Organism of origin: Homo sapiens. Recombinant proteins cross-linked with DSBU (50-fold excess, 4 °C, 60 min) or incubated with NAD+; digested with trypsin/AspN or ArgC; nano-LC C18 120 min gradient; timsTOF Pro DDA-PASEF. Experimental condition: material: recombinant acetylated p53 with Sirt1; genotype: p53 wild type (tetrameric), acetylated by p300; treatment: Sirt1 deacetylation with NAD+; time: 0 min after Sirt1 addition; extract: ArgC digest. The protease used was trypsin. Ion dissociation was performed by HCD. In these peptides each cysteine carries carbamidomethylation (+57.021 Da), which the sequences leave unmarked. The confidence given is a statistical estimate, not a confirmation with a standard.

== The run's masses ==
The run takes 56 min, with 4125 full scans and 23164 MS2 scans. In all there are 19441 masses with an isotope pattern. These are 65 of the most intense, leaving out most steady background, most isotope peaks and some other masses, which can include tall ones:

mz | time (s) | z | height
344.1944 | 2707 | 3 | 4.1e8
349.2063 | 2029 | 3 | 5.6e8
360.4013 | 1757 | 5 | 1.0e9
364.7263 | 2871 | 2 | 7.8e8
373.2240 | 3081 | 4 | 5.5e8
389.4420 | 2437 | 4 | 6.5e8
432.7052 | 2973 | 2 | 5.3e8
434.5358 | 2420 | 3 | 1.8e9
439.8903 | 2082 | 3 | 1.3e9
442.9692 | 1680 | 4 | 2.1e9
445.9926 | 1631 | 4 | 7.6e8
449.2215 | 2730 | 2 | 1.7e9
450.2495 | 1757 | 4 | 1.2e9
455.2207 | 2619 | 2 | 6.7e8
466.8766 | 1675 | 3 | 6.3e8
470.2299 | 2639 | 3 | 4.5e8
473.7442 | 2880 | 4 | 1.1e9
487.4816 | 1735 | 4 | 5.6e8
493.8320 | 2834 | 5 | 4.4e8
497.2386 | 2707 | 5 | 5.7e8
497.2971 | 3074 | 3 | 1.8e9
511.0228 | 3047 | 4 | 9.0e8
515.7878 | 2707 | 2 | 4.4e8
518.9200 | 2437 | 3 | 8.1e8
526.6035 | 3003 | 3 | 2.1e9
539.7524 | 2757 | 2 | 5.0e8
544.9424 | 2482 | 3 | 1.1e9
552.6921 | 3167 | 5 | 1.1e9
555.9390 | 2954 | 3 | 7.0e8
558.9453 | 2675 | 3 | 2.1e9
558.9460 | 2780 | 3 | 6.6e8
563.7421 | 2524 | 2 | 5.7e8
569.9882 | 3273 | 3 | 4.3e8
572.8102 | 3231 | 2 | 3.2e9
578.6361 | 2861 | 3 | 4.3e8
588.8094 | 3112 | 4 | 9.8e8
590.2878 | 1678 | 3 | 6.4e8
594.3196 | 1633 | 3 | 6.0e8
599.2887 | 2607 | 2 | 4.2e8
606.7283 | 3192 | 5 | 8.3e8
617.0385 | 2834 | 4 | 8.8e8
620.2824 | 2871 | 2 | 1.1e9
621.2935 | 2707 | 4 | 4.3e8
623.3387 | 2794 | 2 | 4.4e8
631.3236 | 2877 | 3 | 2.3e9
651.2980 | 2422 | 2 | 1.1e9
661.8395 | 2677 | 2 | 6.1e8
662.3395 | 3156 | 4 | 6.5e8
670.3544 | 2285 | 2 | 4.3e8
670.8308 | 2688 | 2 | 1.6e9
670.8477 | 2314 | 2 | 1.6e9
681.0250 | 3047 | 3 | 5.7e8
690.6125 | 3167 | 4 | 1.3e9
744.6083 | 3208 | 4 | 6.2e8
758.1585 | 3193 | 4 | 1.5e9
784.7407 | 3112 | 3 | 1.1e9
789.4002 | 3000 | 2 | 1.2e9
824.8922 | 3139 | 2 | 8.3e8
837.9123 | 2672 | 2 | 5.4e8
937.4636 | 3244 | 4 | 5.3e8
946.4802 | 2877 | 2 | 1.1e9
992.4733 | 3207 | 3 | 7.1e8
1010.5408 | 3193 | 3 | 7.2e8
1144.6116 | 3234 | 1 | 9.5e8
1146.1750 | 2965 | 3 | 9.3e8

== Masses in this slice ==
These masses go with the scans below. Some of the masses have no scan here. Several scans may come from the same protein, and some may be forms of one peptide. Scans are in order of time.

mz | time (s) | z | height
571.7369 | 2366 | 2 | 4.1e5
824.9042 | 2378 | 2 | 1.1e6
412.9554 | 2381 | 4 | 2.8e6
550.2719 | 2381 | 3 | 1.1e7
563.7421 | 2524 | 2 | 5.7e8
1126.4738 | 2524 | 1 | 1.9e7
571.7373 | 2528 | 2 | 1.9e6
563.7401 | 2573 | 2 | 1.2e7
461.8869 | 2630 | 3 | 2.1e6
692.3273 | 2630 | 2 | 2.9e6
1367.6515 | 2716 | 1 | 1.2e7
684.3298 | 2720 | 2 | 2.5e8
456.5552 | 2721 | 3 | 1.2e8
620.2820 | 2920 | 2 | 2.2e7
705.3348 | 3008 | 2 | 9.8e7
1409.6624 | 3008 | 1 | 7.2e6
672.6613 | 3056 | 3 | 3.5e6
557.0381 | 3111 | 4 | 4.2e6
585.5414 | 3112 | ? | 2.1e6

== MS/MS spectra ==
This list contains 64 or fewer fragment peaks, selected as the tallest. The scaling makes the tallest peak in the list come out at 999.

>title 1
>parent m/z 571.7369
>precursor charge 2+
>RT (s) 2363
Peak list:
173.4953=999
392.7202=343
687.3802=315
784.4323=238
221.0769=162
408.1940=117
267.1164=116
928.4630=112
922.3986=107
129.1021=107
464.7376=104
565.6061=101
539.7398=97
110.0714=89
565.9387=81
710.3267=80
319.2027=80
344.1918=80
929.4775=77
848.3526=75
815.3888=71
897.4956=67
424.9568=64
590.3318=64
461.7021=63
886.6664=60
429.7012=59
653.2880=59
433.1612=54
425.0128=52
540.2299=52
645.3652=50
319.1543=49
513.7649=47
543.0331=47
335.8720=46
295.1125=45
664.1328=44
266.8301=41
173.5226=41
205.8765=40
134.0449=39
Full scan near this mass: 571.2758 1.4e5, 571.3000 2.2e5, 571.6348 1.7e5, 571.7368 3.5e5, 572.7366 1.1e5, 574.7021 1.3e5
Top hit: M(ox)FKTEGPDSD
Conf.: firm
From: Cellular tumor antigen p53 (TP53, P04637)
Interpreted peaks:
  134.04 y1
  221.08 y2
  267.12 a2
  295.11 b2
  433.16 y4
  461.70 b8++
  539.74 p-CH4SO++
  653.29 b5
  710.33 b6
  848.35 y8
  922.40 b8

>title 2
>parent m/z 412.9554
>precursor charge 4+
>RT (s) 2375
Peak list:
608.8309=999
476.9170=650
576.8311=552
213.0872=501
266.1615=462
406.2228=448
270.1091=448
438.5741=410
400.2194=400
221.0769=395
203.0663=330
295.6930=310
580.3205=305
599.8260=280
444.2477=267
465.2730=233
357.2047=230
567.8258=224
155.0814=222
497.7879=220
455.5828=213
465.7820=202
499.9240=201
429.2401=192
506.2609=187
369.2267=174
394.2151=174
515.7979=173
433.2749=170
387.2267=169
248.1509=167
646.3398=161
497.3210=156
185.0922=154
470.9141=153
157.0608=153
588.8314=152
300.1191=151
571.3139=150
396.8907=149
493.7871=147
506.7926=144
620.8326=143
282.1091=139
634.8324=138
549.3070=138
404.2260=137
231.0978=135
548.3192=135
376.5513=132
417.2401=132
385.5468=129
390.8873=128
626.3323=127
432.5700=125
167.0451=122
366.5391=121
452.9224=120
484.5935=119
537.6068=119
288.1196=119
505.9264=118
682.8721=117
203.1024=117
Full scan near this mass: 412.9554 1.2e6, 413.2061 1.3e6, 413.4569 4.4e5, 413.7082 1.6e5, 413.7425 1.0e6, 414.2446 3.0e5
Top hit: HKKLM(ox)FKTEGPDSD
Conf.: firm
From: Cellular tumor antigen p53 (TP53, P04637)
Interpreted peaks:
  203.07 y2-H2O
  221.08 y2
  248.15 b2-H2O
  266.16 b2
  270.11 internal-GPD
  282.11 internal-PDS-H2O
  288.12 internal-TEG
  300.12 internal-PDS
  406.22 b10+++
  438.57 b11+++
  465.27 b7++
  476.92 b12+++
  505.93 b13+++
  506.26 internal-FKTE
  506.79 b8-H2O++
  515.80 b8++
  571.31 b9-H2O++
  580.32 b9++
  599.83 b10-H2O++
  608.83 b10++

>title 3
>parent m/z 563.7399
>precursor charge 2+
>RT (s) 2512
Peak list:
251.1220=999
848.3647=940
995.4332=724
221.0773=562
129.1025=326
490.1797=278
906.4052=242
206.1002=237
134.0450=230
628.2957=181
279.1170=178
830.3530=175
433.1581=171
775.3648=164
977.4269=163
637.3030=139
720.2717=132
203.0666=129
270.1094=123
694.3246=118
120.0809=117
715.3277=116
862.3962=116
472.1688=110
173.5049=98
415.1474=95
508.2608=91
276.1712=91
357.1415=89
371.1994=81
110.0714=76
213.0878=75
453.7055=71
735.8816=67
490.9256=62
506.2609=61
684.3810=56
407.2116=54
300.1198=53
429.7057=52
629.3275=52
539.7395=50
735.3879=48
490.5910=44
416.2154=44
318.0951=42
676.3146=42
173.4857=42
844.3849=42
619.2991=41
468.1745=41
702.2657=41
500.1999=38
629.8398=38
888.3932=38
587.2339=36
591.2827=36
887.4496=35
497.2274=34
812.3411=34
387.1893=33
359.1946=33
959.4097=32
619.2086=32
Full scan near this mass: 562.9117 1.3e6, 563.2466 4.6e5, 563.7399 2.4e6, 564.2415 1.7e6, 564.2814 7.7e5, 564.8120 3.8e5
Relative to scan 1, the neutral mass is about 15.99 Da lighter. Shared peaks include that scan's y1, y2, y4 and y8. Moved by the same mass, divided by the ion's charge: that scan's b2 to 279.12, b5 to 637.30, b6 to 694.32, b8 to 906.41, b8++ to 453.71.
Top hit: MFKTEGPDSD
Conf.: firm
From: Cellular tumor antigen p53 (TP53, P04637)
Interpreted peaks:
  120.08 immonium F
  134.05 y1
  203.07 y2-H2O
  213.09 internal-PD
  221.08 y2
  251.12 a2
  270.11 internal-GPD
  276.17 internal-FK
  279.12 b2
  300.12 internal-PDS
  318.10 y3-H2O
  357.14 internal-GPDS
  359.19 internal-KTE
  387.19 b7-H2O++
  407.21 b3
  415.15 y4-H2O
  416.22 internal-KTEG
  433.16 y4
  453.71 b8++
  472.17 y5-H2O
  490.18 y5
  497.23 b9++
  506.26 internal-FKTE
  508.26 b4
  637.30 b5
  676.31 b6-H2O
  694.32 b6
  702.27 y7-H2O
  720.27 y7
  830.35 y8-H2O
  848.36 y8
  888.39 b8-H2O
  906.41 b8
  977.43 y9-H2O
  995.43 y9

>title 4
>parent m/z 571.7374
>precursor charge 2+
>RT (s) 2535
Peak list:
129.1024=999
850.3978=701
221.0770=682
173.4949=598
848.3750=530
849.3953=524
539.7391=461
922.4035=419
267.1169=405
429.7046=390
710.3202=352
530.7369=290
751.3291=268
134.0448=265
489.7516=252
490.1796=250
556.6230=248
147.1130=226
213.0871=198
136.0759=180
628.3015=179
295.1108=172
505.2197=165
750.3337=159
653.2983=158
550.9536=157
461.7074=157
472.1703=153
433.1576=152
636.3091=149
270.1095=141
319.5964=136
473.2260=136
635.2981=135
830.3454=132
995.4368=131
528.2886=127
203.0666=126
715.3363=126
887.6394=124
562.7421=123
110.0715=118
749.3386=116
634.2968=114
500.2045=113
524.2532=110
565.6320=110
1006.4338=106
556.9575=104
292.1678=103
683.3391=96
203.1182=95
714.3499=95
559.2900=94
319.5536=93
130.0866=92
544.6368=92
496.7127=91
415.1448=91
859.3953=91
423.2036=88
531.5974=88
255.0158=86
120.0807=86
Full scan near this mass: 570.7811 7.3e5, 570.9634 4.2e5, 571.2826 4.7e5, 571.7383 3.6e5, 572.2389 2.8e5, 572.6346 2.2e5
The same precursor as scan 1, but 3 min later. Shared peaks include scan 1's b2, b5, b6, b8, b8++, y1, y2 and y4.
Top hit: M(ox)FKTEGPDSD
Conf.: firm
From: Cellular tumor antigen p53 (TP53, P04637)
Interpreted peaks:
  120.08 immonium F
  134.04 y1
  203.07 y2-H2O
  221.08 y2
  267.12 a2
  270.11 internal-GPD
  295.11 b2
  415.14 y4-H2O
  423.20 b3
  433.16 y4
  461.71 b8++
  472.17 y5-H2O
  490.18 y5
  496.71 b9-NH3++
  505.22 b9++
  524.25 b4
  539.74 p-CH4SO++
  562.74 p-H2O++
  635.30 b5-H2O
  653.30 b5
  710.32 b6
  830.35 y8-H2O
  848.38 y8
  922.40 b8
  995.44 y9

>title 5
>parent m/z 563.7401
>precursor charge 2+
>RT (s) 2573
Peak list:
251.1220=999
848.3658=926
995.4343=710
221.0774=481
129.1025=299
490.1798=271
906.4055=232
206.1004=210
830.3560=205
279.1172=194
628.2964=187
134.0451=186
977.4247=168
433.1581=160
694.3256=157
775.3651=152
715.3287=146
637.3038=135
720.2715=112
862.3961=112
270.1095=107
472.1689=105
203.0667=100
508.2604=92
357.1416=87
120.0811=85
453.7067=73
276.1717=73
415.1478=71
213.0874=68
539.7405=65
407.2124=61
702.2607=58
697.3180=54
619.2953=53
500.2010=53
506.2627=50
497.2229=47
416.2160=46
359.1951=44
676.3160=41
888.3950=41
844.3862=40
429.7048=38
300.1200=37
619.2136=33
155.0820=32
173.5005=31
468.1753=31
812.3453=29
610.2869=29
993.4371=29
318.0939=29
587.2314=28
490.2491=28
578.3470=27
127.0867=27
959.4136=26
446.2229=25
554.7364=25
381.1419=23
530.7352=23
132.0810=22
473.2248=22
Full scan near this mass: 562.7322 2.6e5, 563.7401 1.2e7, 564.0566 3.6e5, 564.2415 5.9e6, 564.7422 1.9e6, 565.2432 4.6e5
The same precursor as scan 3. Shared peaks include scan 3's b9++, y1, y2, y4, y5, y7, y8 and y9.
Top hit: MFKTEGPDSD
Conf.: firm
From: Cellular tumor antigen p53 (TP53, P04637)
Interpreted peaks:
  120.08 immonium F
  127.09 internal-GP-CO
  134.05 y1
  155.08 internal-GP
  203.07 y2-H2O
  213.09 internal-PD
  221.08 y2
  251.12 a2
  270.11 internal-GPD
  276.17 internal-FK
  279.12 b2
  300.12 internal-PDS
  318.09 y3-H2O
  357.14 internal-GPDS
  359.20 internal-KTE
  407.21 b3
  415.15 y4-H2O
  416.22 internal-KTEG
  433.16 y4
  453.71 b8++
  472.17 y5-H2O
  490.18 y5
  490.25 b4-H2O
  497.22 b9++
  506.26 internal-FKTE
  508.26 b4
  554.74 p-H2O++
  619.30 b5-H2O
  637.30 b5
  676.32 b6-H2O
  694.33 b6
  702.26 y7-H2O
  720.27 y7
  830.36 y8-H2O
  848.37 y8
  888.40 b8-H2O
  906.41 b8
  977.42 y9-H2O
  993.44 b9
  995.43 y9

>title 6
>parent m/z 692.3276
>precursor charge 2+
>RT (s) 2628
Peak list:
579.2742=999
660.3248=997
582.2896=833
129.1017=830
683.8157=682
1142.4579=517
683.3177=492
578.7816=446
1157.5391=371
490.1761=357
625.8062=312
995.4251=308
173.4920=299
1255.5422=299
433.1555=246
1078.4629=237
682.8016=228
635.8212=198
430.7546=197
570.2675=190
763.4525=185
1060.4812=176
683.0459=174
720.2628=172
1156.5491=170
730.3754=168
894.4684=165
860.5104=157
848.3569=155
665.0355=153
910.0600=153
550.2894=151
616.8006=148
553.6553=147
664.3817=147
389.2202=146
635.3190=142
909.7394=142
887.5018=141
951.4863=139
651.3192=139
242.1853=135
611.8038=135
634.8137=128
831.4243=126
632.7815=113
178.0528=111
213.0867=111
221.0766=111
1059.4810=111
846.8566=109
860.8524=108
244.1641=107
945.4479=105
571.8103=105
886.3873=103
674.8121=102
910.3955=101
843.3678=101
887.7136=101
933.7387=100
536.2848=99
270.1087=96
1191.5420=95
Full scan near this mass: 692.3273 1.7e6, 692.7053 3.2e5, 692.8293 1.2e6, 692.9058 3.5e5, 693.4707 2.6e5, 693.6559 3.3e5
Relative to scan 4, the neutral mass is about 241.18 Da heavier. Shared peaks include that scan's y2, y4, y5, y8 and y9. Shifted by that mass, divided by the ion's charge: scan 4's b2 to 536.28 (b4 here), b3 to 664.38 (b5 here), b5 to 894.47 (b7 here), b6 to 951.49 (b8 here), b8++ to 582.29 (b10++ here).
Top hit: KLM(ox)FKTEGPDSD
Conf.: firm
From: Cellular tumor antigen p53 (TP53, P04637)
Interpreted peaks:
  221.08 y2
  242.19 b2
  270.11 internal-GPD
  389.22 b3
  433.16 y4
  490.18 y5
  536.28 b4
  582.29 b10++
  616.80 b11-H2O++
  625.81 b11++
  660.32 p-CH4SO++
  664.38 b5
  683.32 p-H2O++
  683.82 p-NH3++
  720.26 y7
  848.36 y8
  894.47 b7
  951.49 b8
  995.43 y9
  1078.46 y10-CH4SO
  1142.46 y10
  1191.54 y11-CH4SO
  1255.54 y11

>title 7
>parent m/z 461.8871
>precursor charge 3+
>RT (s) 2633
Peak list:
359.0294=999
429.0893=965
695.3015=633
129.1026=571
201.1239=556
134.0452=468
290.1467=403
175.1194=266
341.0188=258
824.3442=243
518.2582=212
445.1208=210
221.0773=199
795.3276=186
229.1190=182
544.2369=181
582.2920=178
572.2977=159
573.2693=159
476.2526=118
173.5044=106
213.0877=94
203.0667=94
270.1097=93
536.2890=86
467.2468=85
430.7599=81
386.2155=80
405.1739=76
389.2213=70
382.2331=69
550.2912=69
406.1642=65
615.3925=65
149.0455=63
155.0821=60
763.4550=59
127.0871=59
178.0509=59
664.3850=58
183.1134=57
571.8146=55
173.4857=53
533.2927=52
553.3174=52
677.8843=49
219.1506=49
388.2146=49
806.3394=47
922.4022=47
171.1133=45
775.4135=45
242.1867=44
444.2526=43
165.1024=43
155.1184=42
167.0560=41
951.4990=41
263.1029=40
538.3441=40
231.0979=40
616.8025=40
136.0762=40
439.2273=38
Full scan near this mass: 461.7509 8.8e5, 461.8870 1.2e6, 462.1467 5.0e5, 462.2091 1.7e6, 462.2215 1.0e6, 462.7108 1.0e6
Same neutral mass as scan 6, at another charge and at about the same time. Recurring here: scan 6's b2, b3, b4, b5, b8, b10++ and y2.
Top hit: KLM(ox)FKTEGPDSD
Conf.: firm
From: Cellular tumor antigen p53 (TP53, P04637)
Interpreted peaks:
  134.05 y1
  203.07 y2-H2O
  221.08 y2
  242.19 b2
  389.22 b3
  439.23 b7-NH3++
  467.25 b8-H2O++
  476.25 b8++
  536.29 b4
  582.29 b10++
  616.80 b11-H2O++
  664.39 b5
  951.50 b8

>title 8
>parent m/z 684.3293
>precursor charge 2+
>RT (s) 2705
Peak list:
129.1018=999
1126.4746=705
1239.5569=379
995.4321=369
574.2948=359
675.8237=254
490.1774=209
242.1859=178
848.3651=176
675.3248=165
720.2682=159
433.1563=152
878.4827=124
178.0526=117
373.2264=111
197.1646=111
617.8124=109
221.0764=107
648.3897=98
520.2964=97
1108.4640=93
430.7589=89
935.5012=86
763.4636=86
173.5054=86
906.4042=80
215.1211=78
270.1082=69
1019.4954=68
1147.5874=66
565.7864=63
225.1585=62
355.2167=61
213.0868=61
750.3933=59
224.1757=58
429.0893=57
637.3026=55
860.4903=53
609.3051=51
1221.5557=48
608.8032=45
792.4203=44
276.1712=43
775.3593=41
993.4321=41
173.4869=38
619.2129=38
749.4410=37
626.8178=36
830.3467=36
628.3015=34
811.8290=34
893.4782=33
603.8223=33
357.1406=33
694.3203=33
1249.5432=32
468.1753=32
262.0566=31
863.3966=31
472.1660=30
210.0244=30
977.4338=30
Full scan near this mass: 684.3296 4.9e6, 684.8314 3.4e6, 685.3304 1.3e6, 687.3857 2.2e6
Relative to scan 7, this peptide measures about 16.00 Da lighter. Recurring here: that scan's b2 and y2. Moved by the same mass, divided by the ion's charge: that scan's b3 to 373.23, b4 to 520.30, b5 to 648.39, b8 to 935.50, b10++ to 574.29.
Top hit: KLMFKTEGPDSD
Conf.: firm
From: Cellular tumor antigen p53 (TP53, P04637)
Interpreted peaks:
  213.09 internal-PD
  221.08 y2
  224.18 b2-H2O
  225.16 b2-NH3
  242.19 b2
  270.11 internal-GPD
  276.17 internal-FK
  355.22 b3-H2O
  357.14 internal-GPDS
  373.23 b3
  433.16 y4
  472.17 y5-H2O
  490.18 y5
  520.30 b4
  565.79 b10-NH3++
  574.29 b10++
  608.80 b11-H2O++
  609.31 b11-NH3++
  617.81 b11++
  648.39 b5
  675.32 p-H2O++
  675.82 p-NH3++
  720.27 y7
  749.44 b6
  830.35 y8-H2O
  848.37 y8
  878.48 b7
  935.50 b8
  995.43 y9
  1108.46 y10-H2O
  1126.47 y10
  1147.59 b10
  1221.56 y11-H2O
  1239.56 y11

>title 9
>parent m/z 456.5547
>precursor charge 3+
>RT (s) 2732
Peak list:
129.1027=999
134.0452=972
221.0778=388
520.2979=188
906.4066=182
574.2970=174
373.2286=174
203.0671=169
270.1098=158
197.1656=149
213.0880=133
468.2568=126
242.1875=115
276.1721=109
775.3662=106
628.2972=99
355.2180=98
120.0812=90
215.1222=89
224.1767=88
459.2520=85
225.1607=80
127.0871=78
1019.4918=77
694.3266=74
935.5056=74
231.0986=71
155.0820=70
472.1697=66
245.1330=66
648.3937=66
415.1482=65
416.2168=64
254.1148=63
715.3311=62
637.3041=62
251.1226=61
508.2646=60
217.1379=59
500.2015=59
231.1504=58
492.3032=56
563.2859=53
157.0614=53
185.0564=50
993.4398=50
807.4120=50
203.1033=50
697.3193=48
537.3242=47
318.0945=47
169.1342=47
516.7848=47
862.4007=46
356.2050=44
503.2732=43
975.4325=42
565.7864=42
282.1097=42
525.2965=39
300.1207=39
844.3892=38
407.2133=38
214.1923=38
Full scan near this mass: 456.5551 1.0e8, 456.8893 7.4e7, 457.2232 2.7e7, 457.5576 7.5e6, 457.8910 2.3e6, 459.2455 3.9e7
The same neutral mass as scan 8, at another charge and at about the same time. The peaks in common include scan 8's b2, b3, b4, b5, b8, b10++ and y2.
Top hit: KLMFKTEGPDSD
Conf.: firm
From: Cellular tumor antigen p53 (TP53, P04637)
Interpreted peaks:
  120.08 immonium F
  127.09 internal-GP-CO
  134.05 y1
  155.08 internal-GP
  203.07 y2-H2O
  203.10 internal-TE-CO
  213.09 internal-PD
  214.19 a2
  217.14 internal-LM-CO
  221.08 y2
  224.18 b2-H2O
  225.16 b2-NH3
  231.10 internal-TE
  242.19 b2
  245.13 internal-LM
  270.11 internal-GPD
  276.17 internal-FK
  282.11 internal-PDS-H2O
  300.12 internal-PDS
  318.09 y3-H2O
  355.22 b3-H2O
  356.21 b3-NH3
  373.23 b3
  407.21 internal-MFK
  415.15 y4-H2O
  416.22 internal-KTEG
  459.25 b8-H2O++
  468.26 b8++
  472.17 y5-H2O
  492.30 a4
  503.27 b4-NH3
  508.26 internal-MFKT
  516.78 b9++
  520.30 b4
  565.79 b10-NH3++
  574.30 b10++
  648.39 b5
  935.51 b8

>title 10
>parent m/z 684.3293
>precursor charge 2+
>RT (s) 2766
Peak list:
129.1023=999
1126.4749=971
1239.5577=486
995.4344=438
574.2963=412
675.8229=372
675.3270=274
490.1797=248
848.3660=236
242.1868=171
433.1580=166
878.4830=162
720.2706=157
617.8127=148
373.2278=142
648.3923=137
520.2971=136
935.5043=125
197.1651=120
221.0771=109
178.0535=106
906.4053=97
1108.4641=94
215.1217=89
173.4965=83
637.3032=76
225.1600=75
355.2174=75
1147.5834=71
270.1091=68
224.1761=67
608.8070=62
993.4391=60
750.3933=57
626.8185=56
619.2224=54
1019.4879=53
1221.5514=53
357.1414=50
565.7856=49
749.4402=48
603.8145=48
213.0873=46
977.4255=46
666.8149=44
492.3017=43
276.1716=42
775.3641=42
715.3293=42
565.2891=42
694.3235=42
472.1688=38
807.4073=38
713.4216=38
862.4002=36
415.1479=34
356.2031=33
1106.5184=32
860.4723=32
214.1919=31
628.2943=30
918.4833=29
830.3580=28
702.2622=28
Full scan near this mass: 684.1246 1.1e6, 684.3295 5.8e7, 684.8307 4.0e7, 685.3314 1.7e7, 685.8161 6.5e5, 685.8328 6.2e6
Same precursor as scan 8. Recurring here: scan 8's y2, y4, y5, y7, y8, y9, y10 and y11.
Top hit: KLMFKTEGPDSD
Conf.: firm
From: Cellular tumor antigen p53 (TP53, P04637)
Interpreted peaks:
  213.09 internal-PD
  214.19 a2
  221.08 y2
  224.18 b2-H2O
  225.16 b2-NH3
  242.19 b2
  270.11 internal-GPD
  276.17 internal-FK
  355.22 b3-H2O
  356.20 b3-NH3
  357.14 internal-GPDS
  373.23 b3
  415.15 y4-H2O
  433.16 y4
  472.17 y5-H2O
  490.18 y5
  492.30 a4
  520.30 b4
  565.29 b10-H2O++
  565.79 b10-NH3++
  574.30 b10++
  608.81 b11-H2O++
  617.81 b11++
  619.22 y6
  648.39 b5
  675.33 p-H2O++
  675.82 p-NH3++
  702.26 y7-H2O
  720.27 y7
  749.44 b6
  830.36 y8-H2O
  848.37 y8
  860.47 b7-H2O
  878.48 b7
  918.48 b8-NH3
  935.50 b8
  977.43 y9-H2O
  995.43 y9
  1108.46 y10-H2O
  1126.47 y10
  1147.58 b10
  1221.55 y11-H2O
  1239.56 y11

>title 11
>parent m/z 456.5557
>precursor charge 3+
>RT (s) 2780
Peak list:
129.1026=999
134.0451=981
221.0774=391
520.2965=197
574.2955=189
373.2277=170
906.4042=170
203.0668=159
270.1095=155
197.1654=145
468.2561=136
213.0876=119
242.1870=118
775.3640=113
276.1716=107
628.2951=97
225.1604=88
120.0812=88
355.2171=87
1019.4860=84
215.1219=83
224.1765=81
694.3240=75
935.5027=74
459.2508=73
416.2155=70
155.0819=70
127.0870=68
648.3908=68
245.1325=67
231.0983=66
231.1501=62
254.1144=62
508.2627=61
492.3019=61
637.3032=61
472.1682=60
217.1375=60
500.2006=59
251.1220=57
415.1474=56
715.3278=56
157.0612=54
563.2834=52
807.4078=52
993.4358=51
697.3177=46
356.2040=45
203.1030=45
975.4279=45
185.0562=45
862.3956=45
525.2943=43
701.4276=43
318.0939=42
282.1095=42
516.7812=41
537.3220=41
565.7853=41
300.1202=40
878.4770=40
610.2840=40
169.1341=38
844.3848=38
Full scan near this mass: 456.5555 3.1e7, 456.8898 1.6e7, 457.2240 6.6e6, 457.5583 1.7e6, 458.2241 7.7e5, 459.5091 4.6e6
The same neutral mass as scan 8, at another charge. The peaks in common include that scan's b2, b3, b4, b5, b7, b8, b10++ and y2.
Top hit: KLMFKTEGPDSD
Conf.: firm
From: Cellular tumor antigen p53 (TP53, P04637)
Interpreted peaks:
  120.08 immonium F
  127.09 internal-GP-CO
  134.05 y1
  155.08 internal-GP
  203.07 y2-H2O
  203.10 internal-TE-CO
  213.09 internal-PD
  217.14 internal-LM-CO
  221.08 y2
  224.18 b2-H2O
  225.16 b2-NH3
  231.10 internal-TE
  242.19 b2
  245.13 internal-LM
  270.11 internal-GPD
  276.17 internal-FK
  282.11 internal-PDS-H2O
  300.12 internal-PDS
  318.09 y3-H2O
  355.22 b3-H2O
  356.20 b3-NH3
  373.23 b3
  415.15 y4-H2O
  416.22 internal-KTEG
  459.25 b8-H2O++
  468.26 b8++
  472.17 y5-H2O
  492.30 a4
  508.26 internal-MFKT
  516.78 b9++
  520.30 b4
  565.79 b10-NH3++
  574.30 b10++
  648.39 b5
  878.48 b7
  935.50 b8

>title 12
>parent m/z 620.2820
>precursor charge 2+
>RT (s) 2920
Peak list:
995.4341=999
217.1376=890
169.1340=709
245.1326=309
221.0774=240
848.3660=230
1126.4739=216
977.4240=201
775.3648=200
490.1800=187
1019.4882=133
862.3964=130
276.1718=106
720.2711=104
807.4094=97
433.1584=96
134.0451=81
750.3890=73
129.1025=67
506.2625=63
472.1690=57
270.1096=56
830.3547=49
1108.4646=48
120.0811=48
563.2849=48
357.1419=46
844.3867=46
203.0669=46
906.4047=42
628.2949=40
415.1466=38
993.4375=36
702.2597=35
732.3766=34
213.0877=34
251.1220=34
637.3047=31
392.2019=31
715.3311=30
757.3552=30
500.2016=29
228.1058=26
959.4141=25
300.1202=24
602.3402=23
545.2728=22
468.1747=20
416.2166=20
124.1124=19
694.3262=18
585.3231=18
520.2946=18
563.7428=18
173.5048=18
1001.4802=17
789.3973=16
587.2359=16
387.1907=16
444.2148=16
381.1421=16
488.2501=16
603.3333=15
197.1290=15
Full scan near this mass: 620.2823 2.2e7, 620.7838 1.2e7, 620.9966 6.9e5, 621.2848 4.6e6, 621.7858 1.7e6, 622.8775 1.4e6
Compared with scan 5, this peptide measures about 113.08 Da heavier. The peaks in common include scan 5's y1, y2, y4, y5, y7, y8 and y9. Moved by the same mass: that scan's b2 to 392.20 (b3 here), b3 to 520.29 (b4 here), b5 to 750.39 (b6 here), b6 to 807.41 (b7 here), b8 to 1019.49 (b9 here).
Top hit: LMFKTEGPDSD
Conf.: firm
From: Cellular tumor antigen p53 (TP53, P04637)
Interpreted peaks:
  120.08 immonium F
  134.05 y1
  203.07 y2-H2O
  213.09 internal-PD
  217.14 a2
  221.08 y2
  245.13 b2
  270.11 internal-GPD
  276.17 internal-FK
  300.12 internal-PDS
  357.14 internal-GPDS
  392.20 b3
  415.15 y4-H2O
  416.22 internal-KTEG
  433.16 y4
  472.17 y5-H2O
  490.18 y5
  506.26 internal-FKTE
  520.29 b4
  563.74 y10++
  603.33 b5-H2O
  702.26 y7-H2O
  720.27 y7
  732.38 b6-H2O
  750.39 b6
  789.40 b7-H2O
  807.41 b7
  830.35 y8-H2O
  848.37 y8
  977.42 y9-H2O
  995.43 y9
  1001.48 b9-H2O
  1019.49 b9
  1108.46 y10-H2O
  1126.47 y10

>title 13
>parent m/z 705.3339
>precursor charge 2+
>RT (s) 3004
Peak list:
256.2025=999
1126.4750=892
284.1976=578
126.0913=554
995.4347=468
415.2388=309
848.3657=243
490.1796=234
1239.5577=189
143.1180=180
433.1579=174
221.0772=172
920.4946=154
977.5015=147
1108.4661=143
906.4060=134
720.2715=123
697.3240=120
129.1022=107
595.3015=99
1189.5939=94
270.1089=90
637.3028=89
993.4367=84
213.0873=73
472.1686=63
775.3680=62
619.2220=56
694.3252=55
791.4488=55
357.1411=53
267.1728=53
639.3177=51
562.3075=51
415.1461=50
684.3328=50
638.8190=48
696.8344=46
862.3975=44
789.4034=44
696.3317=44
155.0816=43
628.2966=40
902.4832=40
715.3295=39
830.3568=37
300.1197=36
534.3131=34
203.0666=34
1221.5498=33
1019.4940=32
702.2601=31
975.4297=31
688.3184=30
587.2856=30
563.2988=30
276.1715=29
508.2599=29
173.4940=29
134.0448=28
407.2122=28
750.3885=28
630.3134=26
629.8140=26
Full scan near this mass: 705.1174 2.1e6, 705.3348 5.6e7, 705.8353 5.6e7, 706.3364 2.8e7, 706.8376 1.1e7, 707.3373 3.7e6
Relative to scan 11, the neutral mass is about 42.01 Da heavier. The peaks in common include that scan's y1 and y2. Shifted by that mass, divided by the ion's charge: that scan's b2 to 284.20, b3 to 415.24, b4 to 562.31, b7 to 920.49, b10++ to 595.30.
Top hit: K(ac)LMFKTEGPDSD
Conf.: firm
From: Cellular tumor antigen p53 (TP53, P04637)
Interpreted peaks:
  126.09 immonium K(ac)-NH3
  134.04 y1
  143.12 a1
  155.08 internal-GP
  203.07 y2-H2O
  213.09 internal-PD
  221.08 y2
  256.20 a2
  267.17 b2-NH3
  270.11 internal-GPD
  276.17 internal-FK
  284.20 b2
  300.12 internal-PDS
  357.14 internal-GPDS
  407.21 internal-MFK
  415.15 y4-H2O
  415.24 b3
  433.16 y4
  472.17 y5-H2O
  490.18 y5
  508.26 internal-MFKT
  534.31 a4
  562.31 b4
  595.30 b10++
  619.22 y6
  629.81 b11-H2O++
  630.31 b11-H2O++ isotope
  638.82 b11++
  639.32 b11++ isotope
  696.33 p-H2O++
  696.83 p-H2O++ isotope
  702.26 y7-H2O
  720.27 y7
  791.45 b6
  830.36 y8-H2O
  848.37 y8
  902.48 b7-H2O
  920.49 b7
  995.43 y9
  1108.47 y10-H2O
  1126.48 y10
  1189.59 b10
  1221.55 y11-H2O
  1239.56 y11

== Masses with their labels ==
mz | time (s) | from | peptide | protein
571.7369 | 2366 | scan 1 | M(ox)FKTEGPDSD | TP53
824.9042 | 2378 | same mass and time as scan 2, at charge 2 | HKKLM(ox)FKTEGPDSD | TP53
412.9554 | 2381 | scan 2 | HKKLM(ox)FKTEGPDSD | TP53
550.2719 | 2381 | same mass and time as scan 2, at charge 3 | HKKLM(ox)FKTEGPDSD | TP53
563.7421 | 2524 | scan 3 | MFKTEGPDSD | TP53
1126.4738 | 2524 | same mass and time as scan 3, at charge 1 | MFKTEGPDSD | TP53
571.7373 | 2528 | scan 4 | M(ox)FKTEGPDSD | TP53
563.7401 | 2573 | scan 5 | MFKTEGPDSD | TP53
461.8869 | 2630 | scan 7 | KLM(ox)FKTEGPDSD | TP53
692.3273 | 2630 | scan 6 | KLM(ox)FKTEGPDSD | TP53
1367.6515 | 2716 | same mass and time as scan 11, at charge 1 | KLMFKTEGPDSD | TP53
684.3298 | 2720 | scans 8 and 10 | KLMFKTEGPDSD | TP53
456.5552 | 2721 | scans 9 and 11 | KLMFKTEGPDSD | TP53
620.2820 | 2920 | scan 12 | LMFKTEGPDSD | TP53
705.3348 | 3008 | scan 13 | K(ac)LMFKTEGPDSD | TP53
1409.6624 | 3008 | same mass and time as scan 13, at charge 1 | K(ac)LMFKTEGPDSD | TP53
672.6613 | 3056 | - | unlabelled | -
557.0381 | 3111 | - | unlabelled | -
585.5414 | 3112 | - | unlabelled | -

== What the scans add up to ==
- Scans 1, 2, 3, 4, 5, 6, 7, 8, 9, 10, 11, 12 and 13: 4 peptides of Cellular tumor antigen p53 (TP53, P04637). These scans cover residues 380-393 of its 393 residues.